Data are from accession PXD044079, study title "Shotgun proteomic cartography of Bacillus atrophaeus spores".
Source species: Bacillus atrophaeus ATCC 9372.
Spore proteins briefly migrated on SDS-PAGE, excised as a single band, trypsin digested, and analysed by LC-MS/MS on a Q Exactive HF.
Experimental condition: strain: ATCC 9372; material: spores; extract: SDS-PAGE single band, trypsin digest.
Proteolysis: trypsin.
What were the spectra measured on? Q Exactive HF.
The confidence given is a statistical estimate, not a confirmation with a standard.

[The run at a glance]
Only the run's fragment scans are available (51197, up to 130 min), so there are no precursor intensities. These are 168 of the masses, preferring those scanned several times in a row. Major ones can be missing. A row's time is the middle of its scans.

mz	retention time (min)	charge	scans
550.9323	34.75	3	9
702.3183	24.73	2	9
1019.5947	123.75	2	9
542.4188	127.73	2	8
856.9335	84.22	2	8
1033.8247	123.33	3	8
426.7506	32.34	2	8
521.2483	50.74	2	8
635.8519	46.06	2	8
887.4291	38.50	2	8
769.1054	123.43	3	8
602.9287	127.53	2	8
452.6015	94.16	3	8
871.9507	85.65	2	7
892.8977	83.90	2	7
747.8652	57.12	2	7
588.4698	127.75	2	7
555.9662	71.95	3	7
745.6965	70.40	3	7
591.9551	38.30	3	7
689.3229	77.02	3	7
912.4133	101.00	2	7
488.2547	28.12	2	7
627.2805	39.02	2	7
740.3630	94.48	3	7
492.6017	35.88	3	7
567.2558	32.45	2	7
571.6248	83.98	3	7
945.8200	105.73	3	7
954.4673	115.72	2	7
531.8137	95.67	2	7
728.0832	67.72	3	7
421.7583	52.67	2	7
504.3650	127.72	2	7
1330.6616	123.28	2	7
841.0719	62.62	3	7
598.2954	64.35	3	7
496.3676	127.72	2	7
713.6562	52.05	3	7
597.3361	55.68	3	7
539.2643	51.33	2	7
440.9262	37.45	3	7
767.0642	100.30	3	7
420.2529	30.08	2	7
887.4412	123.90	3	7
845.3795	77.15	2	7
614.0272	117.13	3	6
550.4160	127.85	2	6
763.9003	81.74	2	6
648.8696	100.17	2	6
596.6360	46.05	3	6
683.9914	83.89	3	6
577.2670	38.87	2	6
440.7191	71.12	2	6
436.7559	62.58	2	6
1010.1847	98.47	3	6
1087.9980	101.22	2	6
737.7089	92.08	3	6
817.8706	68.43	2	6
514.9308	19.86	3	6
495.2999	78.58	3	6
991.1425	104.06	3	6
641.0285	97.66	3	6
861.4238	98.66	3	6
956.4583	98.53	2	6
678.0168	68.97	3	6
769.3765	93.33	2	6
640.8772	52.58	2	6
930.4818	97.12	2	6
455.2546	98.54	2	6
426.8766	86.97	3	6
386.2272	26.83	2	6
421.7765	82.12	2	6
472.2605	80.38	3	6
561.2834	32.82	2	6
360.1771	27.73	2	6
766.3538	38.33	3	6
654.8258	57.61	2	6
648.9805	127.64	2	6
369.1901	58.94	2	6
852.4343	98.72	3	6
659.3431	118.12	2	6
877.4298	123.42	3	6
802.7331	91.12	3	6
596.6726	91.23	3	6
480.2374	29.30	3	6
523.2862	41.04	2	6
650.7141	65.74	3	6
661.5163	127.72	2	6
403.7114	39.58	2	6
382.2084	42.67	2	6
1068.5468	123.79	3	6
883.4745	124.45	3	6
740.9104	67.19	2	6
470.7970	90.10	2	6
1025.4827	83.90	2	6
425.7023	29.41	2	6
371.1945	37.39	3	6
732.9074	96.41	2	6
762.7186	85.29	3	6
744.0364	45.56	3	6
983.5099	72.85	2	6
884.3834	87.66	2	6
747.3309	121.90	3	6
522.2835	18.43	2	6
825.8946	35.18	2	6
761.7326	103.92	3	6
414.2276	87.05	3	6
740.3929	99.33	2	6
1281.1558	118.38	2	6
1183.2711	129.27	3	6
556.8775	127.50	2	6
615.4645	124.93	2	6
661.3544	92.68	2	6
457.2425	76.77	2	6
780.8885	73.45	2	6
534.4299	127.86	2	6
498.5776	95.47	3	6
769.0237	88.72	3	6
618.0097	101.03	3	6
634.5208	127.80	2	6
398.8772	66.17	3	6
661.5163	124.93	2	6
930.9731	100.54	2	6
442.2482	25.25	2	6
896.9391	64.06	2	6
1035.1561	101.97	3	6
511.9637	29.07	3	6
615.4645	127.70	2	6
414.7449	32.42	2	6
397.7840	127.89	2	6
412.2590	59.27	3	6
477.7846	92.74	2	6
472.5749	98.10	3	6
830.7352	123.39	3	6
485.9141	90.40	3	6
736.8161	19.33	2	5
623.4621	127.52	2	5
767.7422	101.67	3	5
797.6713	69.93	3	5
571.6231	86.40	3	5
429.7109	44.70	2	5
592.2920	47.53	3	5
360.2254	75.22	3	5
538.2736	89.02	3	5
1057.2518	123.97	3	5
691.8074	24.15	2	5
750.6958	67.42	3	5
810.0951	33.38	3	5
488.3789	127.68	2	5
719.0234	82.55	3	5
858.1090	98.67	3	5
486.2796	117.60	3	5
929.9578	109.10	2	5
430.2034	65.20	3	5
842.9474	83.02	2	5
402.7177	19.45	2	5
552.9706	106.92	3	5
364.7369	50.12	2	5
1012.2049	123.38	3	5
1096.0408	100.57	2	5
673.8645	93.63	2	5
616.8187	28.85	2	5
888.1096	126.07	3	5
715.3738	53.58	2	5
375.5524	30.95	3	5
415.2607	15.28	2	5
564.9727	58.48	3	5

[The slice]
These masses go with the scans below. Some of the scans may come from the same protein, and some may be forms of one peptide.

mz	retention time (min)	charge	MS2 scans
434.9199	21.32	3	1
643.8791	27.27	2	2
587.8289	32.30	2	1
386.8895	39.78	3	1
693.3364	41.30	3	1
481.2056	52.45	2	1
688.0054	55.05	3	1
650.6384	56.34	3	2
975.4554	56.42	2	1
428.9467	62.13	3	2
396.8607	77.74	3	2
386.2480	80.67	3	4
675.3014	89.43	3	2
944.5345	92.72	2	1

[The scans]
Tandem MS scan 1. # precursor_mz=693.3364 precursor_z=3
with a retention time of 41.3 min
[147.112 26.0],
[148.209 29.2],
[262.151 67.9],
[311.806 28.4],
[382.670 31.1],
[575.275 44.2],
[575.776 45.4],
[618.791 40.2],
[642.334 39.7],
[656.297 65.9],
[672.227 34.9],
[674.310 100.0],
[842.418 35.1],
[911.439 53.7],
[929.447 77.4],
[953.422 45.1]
Annotated peaks: 147.112 y1+; 575.275 y10++; 575.776 y10++ 13C; 618.791 y11++; 642.334 b6+; 674.310 y12-H2O++; 842.418 b8+; 911.439 b9-H2O+; 929.447 b9+; 953.422 y8+
Interpretation: KDGEVLAESPVTAKDDM[Oxidation]EK
P(correct): 90%
Next best: none

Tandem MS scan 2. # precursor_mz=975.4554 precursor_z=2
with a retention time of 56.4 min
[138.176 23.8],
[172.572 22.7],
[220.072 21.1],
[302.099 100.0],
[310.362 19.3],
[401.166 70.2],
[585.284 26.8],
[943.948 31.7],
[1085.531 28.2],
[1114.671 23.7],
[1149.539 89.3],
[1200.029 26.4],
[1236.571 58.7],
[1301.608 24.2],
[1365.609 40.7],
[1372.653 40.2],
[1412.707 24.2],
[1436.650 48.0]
Annotated peaks: 302.099 b3+; 401.166 b4+; 585.284 b6+; 1149.539 y10+; 1236.571 y11+; 1301.608 y12-CH4SO+; 1365.609 y12+; 1372.653 y13-CH4SO+; 1436.650 y13+
Interpretation: DGEVLAESPVTAKDDM[Oxidation]EK
P(correct): 90%
Next best: none

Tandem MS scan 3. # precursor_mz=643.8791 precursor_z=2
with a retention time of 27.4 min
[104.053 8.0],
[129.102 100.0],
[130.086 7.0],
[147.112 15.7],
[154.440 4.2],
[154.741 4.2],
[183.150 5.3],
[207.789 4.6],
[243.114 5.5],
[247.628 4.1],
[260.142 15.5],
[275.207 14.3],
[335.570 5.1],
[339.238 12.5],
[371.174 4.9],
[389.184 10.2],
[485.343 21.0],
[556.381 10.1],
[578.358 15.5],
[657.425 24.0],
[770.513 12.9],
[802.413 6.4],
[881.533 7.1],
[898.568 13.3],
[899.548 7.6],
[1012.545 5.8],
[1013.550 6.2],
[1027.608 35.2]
Annotated peaks: 104.053 imm. M; 129.102 y1-H2O+; 130.086 y1-NH3+; 147.112 y1+; 243.114 b2-NH3+; 260.142 b2+; 275.207 y2+; 339.238 internal PIK; 371.174 b3-H2O+; 389.184 b3+; 485.343 y4+; 556.381 y5+; 578.358 y10++; 657.425 y6+; 770.513 y7+; 802.413 b7+; 898.568 y8+; 1012.545 b9+; 1013.550 b9+ 13C; 1027.608 y9+
Interpretation: MKEQITAPIKK
P(correct): 99%
Next best: none

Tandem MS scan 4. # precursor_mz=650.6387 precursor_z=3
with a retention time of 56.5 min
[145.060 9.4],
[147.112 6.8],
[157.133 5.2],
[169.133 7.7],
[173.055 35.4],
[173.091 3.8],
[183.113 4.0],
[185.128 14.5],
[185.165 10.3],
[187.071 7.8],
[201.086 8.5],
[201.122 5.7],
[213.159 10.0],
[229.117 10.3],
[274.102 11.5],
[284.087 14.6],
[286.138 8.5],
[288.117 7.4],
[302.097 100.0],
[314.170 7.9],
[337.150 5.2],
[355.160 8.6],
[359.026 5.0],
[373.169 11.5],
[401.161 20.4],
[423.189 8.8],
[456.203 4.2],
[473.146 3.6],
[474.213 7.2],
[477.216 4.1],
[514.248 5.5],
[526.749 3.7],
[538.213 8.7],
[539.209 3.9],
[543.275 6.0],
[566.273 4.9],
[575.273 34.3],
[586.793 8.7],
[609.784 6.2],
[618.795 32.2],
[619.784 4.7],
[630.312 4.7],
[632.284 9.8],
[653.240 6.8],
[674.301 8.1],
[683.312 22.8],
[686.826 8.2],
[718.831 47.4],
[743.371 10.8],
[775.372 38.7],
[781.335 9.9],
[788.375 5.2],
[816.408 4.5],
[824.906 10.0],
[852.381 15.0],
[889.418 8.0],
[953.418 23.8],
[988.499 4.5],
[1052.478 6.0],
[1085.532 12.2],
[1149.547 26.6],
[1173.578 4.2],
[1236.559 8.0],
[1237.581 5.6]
The same neutral mass as scan 2, at another charge and at about the same time. The peaks in common include that scan's b3+, b4+, y10+ and y11+.
Annotated peaks: 145.060 a2+; 147.112 y1+; 157.133 internal LA-CO; 173.055 b2+; 173.091 internal TA; 183.113 internal VT-H2O; 185.128 internal LA; 185.165 internal VL-CO; 187.071 internal GE; 201.086 internal AE; 201.122 internal VT; 213.159 internal VL; 229.117 internal EV; 274.102 a3+; 284.087 b3-H2O+; 286.138 internal GEV; 288.117 internal AES; 302.097 b3+; 314.170 internal LAE; 373.169 a4+; 401.161 b4+; 423.189 y3+; 477.216 y8++; 514.248 b5+; 526.749 y9++; 538.213 y4+; 543.275 y10-CH4SO++; 566.273 y10-H2O++; 575.273 y10++; 586.793 y11-CH4SO++; 609.784 y11-H2O++; 618.795 y11++; 653.240 y5+; 674.301 y12-H2O++; 683.312 y12++; 686.826 y13-CH4SO++; 718.831 y13++; 743.371 y14-CH4SO++; 775.372 y14++; 781.335 y6+; 788.375 y7-CH4SO+; 824.906 y15++; 852.381 y7+; 889.418 y16++; 953.418 y8+; 1052.478 y9+; 1149.547 y10+; 1236.559 y11+
Interpretation: DGEVLAESPVTAKDDM[Oxidation]EK
P(correct): 99%
Next best: none

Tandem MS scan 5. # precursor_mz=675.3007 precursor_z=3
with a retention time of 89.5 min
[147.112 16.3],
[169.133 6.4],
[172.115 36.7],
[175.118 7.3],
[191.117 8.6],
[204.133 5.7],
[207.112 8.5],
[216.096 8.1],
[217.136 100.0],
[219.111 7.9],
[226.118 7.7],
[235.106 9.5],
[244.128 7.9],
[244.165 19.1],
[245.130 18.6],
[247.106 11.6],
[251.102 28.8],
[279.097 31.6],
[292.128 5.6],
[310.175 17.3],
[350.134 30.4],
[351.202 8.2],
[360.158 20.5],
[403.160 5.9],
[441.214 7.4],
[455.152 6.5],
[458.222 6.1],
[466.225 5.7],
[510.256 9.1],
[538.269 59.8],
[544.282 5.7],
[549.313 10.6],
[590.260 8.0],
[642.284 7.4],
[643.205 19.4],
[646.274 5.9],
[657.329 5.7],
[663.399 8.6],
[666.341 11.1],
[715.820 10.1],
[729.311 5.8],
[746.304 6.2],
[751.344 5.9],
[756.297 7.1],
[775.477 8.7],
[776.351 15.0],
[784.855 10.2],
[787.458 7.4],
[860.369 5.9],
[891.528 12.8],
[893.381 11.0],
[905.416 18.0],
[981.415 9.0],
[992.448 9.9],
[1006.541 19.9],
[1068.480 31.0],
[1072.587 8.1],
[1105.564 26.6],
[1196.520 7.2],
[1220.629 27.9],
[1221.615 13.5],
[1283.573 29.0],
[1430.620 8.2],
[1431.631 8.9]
Annotated peaks: 147.112 y1+; 217.136 a2+; 245.130 b2+; 310.175 y2+; 350.134 internal DYA; 360.158 b3+; 441.214 y3+; 538.269 y4+; 590.260 y9-NH3++; 642.284 y10++; 715.820 y11++; 751.344 y12++; 905.416 y7+; 1068.480 y8+; 1283.573 y10+; 1430.620 y11+; 1431.631 y11+ 13C
Interpretation: MLDYAFSQYETHPMYK
P(correct): 99%
Next best: none

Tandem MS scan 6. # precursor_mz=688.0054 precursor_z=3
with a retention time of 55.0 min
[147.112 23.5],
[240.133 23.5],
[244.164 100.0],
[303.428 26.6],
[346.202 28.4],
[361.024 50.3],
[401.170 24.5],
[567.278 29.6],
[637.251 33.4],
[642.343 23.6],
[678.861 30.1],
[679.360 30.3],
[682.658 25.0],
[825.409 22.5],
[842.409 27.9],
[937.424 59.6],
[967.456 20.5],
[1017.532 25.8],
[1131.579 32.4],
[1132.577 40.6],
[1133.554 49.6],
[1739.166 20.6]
Against scan 1, this peptide measures about 15.99 Da lighter. The peaks in common include that scan's b6+, b8+ and y1+. Shifted by that mass, divided by the ion's charge: scan 1's y8+ to 937.424, y10++ to 567.278.
Annotated peaks: 147.112 y1+; 567.278 y10++; 637.251 y5+; 642.343 b6+; 825.409 b8-NH3+; 842.409 b8+; 937.424 y8+; 967.456 y18++; 1133.554 y10+
Interpretation: KDGEVLAESPVTAKDDMEK
P(correct): 90%
Next best: none

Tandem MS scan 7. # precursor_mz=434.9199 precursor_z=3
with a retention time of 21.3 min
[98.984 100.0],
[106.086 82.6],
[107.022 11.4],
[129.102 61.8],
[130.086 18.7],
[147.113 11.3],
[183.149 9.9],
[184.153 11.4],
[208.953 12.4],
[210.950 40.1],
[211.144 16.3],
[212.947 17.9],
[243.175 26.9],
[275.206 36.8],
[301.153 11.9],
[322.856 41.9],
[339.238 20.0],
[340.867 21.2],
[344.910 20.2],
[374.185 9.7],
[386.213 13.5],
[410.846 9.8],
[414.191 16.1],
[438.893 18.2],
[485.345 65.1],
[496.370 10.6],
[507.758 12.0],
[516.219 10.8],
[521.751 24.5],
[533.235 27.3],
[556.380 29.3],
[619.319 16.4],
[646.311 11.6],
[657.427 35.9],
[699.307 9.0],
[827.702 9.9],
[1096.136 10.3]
Relative to scan 3, the neutral mass is about 15.99 Da heavier. Shared peaks include that scan's y1+, y2+, y4+, y5+ and y6+.
Annotated peaks: 129.102 y1-H2O+; 130.086 y1-NH3+; 147.113 y1+; 243.175 y4++; 275.206 y2+; 339.238 internal PIK; 374.185 b6++; 485.345 y4+; 533.235 b4+; 556.380 y5+; 646.311 b5+; 657.427 y6+
Interpretation: M[Oxidation]KEQITAPIKK
P(correct): 99%
Next best: none

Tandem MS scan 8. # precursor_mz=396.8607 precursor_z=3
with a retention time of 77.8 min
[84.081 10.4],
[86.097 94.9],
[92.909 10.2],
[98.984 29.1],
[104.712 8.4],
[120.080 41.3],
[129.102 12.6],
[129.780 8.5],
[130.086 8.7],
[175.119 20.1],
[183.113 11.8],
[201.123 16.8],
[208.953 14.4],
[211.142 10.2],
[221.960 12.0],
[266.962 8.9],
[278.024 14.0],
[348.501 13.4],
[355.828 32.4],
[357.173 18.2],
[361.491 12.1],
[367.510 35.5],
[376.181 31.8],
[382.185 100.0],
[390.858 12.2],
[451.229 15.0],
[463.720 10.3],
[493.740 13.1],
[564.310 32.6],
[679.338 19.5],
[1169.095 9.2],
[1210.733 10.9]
Annotated peaks: -
Interpretation: unidentified

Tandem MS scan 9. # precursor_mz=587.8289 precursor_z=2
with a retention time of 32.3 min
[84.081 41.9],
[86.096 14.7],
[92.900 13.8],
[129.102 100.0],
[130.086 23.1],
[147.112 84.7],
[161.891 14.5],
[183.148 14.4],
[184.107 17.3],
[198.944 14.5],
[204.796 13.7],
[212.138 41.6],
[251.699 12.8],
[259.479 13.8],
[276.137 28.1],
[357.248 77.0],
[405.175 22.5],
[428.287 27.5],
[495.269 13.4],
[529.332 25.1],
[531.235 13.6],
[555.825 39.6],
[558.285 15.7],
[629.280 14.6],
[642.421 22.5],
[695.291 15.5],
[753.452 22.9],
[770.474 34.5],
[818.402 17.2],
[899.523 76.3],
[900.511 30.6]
Relative to scan 7, this peptide measures about 128.09 Da lighter. Recurring here: scan 7's y1+. Moved by the same mass: scan 7's y4+ to 357.248 (y3+ here), y5+ to 428.287 (y4+ here), y6+ to 529.332 (y5+ here).
Annotated peaks: 84.081 imm. K-NH3; 86.096 imm. L/I; 129.102 y1-H2O+; 130.086 y1-NH3+; 147.112 y1+; 212.138 b2-CH4SO+; 276.137 b2+; 357.248 y3+; 405.175 b3+; 428.287 y4+; 529.332 y5+; 555.825 precursor-CH4SO++; 642.421 y6+; 753.452 y7-NH3+; 770.474 y7+; 818.402 b7+; 899.523 y8+
Interpretation: M[Oxidation]KEQITAPIK
P(correct): 99%
Next best: none

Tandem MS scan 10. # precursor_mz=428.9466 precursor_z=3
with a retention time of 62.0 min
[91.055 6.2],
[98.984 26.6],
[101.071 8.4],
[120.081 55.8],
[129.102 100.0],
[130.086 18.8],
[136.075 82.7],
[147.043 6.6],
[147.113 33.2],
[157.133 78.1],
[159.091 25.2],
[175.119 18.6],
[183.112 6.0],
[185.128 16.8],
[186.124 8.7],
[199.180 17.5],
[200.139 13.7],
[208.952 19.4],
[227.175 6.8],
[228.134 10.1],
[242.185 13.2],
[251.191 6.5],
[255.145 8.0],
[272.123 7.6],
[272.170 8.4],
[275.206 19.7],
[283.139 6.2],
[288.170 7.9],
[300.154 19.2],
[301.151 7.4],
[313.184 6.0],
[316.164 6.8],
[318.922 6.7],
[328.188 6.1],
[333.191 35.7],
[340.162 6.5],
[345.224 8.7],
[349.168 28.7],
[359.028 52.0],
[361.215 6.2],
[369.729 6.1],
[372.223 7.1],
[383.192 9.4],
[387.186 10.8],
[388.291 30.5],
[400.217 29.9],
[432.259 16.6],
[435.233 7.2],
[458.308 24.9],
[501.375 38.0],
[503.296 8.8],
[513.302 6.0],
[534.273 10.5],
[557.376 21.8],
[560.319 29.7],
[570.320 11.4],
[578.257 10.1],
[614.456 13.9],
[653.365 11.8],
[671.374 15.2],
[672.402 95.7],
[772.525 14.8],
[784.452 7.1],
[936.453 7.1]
Annotated peaks: 129.102 y1-H2O+; 130.086 y1-NH3+; 147.113 y1+; 186.124 b2+; 251.191 y4++; 272.123 internal GDV; 275.206 y2+; 283.139 b3-H2O+; 301.151 b3+; 328.188 internal DVL; 372.223 a4+; 383.192 b4-NH3+; 388.291 y3+; 400.217 b4+; 501.375 y4+; 513.302 b5+; 570.320 b6+; 614.456 y5+; 653.365 b7-H2O+; 671.374 b7+; 772.525 y7+; 784.452 b8+
Interpretation: KGDVLGTLILKK
P(correct): 99%
Next best: none

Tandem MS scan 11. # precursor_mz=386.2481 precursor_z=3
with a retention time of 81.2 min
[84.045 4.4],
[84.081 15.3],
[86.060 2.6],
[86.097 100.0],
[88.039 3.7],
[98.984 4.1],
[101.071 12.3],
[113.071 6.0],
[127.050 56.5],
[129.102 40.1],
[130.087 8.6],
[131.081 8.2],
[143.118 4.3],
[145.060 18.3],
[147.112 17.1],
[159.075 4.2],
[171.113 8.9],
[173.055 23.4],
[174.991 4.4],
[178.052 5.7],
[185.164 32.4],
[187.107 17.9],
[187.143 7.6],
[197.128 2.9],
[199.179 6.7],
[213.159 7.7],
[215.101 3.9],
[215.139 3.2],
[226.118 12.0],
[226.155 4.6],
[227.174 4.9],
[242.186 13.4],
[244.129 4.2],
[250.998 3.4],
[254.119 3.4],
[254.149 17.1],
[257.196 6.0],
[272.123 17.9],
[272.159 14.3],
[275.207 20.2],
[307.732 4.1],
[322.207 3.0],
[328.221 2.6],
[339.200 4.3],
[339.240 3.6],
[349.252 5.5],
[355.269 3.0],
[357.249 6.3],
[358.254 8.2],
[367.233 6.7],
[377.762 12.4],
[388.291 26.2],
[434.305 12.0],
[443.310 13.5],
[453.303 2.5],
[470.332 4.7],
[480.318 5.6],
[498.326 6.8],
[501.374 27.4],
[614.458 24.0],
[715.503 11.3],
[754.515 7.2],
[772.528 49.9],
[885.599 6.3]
Against scan 10, this peptide measures about 128.10 Da lighter. The peaks in common include that scan's y1+, y2+, y3+, y4+, y5+ and y7+. Moved by the same mass: scan 10's b3+ to 173.055 (b2+ here), b4+ to 272.123 (b3+ here).
Annotated peaks: 84.081 imm. K-NH3; 86.097 imm. L/I; 88.039 imm. D; 129.102 y1-H2O+; 130.087 y1-NH3+; 131.081 internal GT-CO; 143.118 internal LG-CO; 145.060 a2+; 147.112 y1+; 159.075 internal GT; 171.113 internal LG; 173.055 b2+; 185.164 internal VL-CO; 187.107 internal DV-CO; 187.143 internal TL-CO; 197.128 internal TL-H2O; 199.179 internal LI-CO; 213.159 internal VL; 215.101 internal DV; 215.139 internal TL; 227.174 internal LI; 242.186 internal LK; 244.129 a3+; 254.149 internal LGT-H2O; 257.196 y2-H2O+; 272.123 b3+; 272.159 internal LGT; 275.207 y2+; 307.732 y5++; 328.221 internal TLI; 349.252 y6-H2O++; 355.269 internal ILK; 358.254 y6++; 377.762 y7-H2O++; 388.291 y3+; 434.305 y8-H2O++; 443.310 y8++; 501.374 y4+; 614.458 y5+; 715.503 y6+; 754.515 y7-H2O+; 772.528 y7+
Interpretation: GDVLGTLILKK
P(correct): 99%
Next best: none

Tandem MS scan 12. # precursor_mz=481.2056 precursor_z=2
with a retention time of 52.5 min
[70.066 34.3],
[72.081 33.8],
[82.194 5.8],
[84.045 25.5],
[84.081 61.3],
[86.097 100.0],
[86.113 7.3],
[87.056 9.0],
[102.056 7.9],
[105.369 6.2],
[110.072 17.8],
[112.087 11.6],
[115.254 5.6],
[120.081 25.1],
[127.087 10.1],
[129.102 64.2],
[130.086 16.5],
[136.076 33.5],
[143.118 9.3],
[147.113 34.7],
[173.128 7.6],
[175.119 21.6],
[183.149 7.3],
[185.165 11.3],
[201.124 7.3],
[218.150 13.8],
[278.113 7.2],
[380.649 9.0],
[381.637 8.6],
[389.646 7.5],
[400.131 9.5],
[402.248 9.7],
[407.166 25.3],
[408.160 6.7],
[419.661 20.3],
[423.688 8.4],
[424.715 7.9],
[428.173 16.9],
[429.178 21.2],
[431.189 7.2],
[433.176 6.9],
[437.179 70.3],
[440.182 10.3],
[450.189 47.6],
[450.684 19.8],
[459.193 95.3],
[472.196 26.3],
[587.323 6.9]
Annotated peaks: -
Interpretation: not identified

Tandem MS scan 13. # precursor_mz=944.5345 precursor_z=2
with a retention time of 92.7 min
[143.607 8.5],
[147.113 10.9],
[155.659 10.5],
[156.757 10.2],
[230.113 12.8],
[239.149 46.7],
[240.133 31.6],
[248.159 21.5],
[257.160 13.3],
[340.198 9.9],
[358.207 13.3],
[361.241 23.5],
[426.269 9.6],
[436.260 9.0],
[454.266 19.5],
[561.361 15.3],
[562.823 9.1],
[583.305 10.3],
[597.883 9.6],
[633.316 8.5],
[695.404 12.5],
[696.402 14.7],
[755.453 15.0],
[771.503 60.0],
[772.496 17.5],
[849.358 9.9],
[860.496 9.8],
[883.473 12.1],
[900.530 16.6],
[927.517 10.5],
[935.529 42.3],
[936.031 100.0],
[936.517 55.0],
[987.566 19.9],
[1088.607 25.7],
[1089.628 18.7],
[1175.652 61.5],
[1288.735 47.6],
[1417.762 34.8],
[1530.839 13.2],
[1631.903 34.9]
Annotated peaks: 147.113 y1+; 239.149 b2-H2O+; 240.133 b2-NH3+; 248.159 y2+; 257.160 b2+; 340.198 b3-H2O+; 358.207 b3+; 361.241 y3+; 454.266 b4-NH3+; 561.361 y5+; 583.305 b5-NH3+; 695.404 b6-H2O+; 696.402 b6-NH3+; 771.503 y7+; 883.473 b8-H2O+; 900.530 y8+; 935.529 precursor-H2O++; 936.031 precursor-NH3++; 987.566 y9+; 1088.607 y10+; 1175.652 y11+; 1288.735 y12+; 1417.762 y13+; 1530.839 y14+; 1631.903 y15+
Interpretation: QKTIELSTSEPISLLTK
P(correct): 99%
Next best: none

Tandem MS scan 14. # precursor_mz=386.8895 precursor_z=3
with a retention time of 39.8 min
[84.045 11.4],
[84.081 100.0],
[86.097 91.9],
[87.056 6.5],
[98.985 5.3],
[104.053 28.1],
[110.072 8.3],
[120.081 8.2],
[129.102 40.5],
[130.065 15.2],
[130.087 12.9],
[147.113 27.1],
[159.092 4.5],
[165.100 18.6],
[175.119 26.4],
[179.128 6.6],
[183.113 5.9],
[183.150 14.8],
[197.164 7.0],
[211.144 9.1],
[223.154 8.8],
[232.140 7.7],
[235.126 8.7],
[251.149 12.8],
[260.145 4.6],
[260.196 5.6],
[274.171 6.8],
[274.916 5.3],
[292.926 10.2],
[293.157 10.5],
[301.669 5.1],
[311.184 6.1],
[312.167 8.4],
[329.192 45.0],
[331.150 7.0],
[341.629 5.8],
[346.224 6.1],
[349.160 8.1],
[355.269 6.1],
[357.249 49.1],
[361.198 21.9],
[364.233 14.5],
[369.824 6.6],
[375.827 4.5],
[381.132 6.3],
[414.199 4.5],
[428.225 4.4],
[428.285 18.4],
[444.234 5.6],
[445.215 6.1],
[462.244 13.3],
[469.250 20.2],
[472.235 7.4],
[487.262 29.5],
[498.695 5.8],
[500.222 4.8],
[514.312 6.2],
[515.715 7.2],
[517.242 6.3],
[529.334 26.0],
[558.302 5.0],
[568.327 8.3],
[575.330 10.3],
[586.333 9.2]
Relative to scan 9, this peptide measures about 16.00 Da lighter. Recurring here: that scan's y1+, y3+, y4+ and y5+. Moved by the same mass: that scan's b2+ to 260.145.
Annotated peaks: 84.045 imm. E-H2O; 84.081 imm. K-NH3; 86.097 imm. L/I; 104.053 imm. M; 129.102 y1-H2O+; 130.087 y1-NH3+; 147.113 y1+; 179.128 y3++; 260.145 b2+; 260.196 y2+; 357.249 y3+; 428.285 y4+; 500.222 b4-NH3+; 514.312 y9++; 517.242 b4+; 529.334 y5+
Interpretation: MKEQITAPIK
P(correct): 99%
Next best: none
Another precursor seems to contribute: NPHIIVGTPGR (3+), giving 175.119 y1+; 232.140 y2+; 329.192 y3+; 349.160 b3+; 462.244 b4+; 487.262 y5+; 575.330 b5+; 586.333 y6+

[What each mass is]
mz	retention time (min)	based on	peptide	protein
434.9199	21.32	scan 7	M[Oxidation]KEQITAPIKK	serine-type D-Ala-D-Ala carboxypeptidase (A0ABM5LYH5)
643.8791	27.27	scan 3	MKEQITAPIKK	serine-type D-Ala-D-Ala carboxypeptidase (A0ABM5LYH5)
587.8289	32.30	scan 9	M[Oxidation]KEQITAPIK	serine-type D-Ala-D-Ala carboxypeptidase (A0ABM5LYH5)
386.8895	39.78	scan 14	MKEQITAPIK	serine-type D-Ala-D-Ala carboxypeptidase (A0ABM5LYH5)
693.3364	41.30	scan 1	KDGEVLAESPVTAKDDM[Oxidation]EK	serine-type D-Ala-D-Ala carboxypeptidase (A0ABM5LYH5)
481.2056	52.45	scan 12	not assigned	-
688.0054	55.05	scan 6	KDGEVLAESPVTAKDDMEK	serine-type D-Ala-D-Ala carboxypeptidase (A0ABM5LYH5)
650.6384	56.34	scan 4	DGEVLAESPVTAKDDM[Oxidation]EK	serine-type D-Ala-D-Ala carboxypeptidase (A0ABM5LYH5)
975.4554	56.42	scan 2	DGEVLAESPVTAKDDM[Oxidation]EK	serine-type D-Ala-D-Ala carboxypeptidase (A0ABM5LYH5)
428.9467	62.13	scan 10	KGDVLGTLILKK	serine-type D-Ala-D-Ala carboxypeptidase (A0ABM5LYH5)
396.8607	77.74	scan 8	not assigned	-
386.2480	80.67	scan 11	GDVLGTLILKK	serine-type D-Ala-D-Ala carboxypeptidase (A0ABM5LYH5)
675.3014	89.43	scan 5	MLDYAFSQYETHPMYK	serine-type D-Ala-D-Ala carboxypeptidase (A0ABM5LYH5)
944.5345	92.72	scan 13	QKTIELSTSEPISLLTK	serine-type D-Ala-D-Ala carboxypeptidase (A0ABM5LYH5)

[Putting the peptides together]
- Scans 1, 2, 3, 4, 5, 6, 7, 9, 10, 11, 13 and 14: 8 peptides of serine-type D-Ala-D-Ala carboxypeptidase (BATR1942_10020, A0ABM5LYH5). These scans cover residues 272-287, 302-318 and 332-371 of its 389 residues.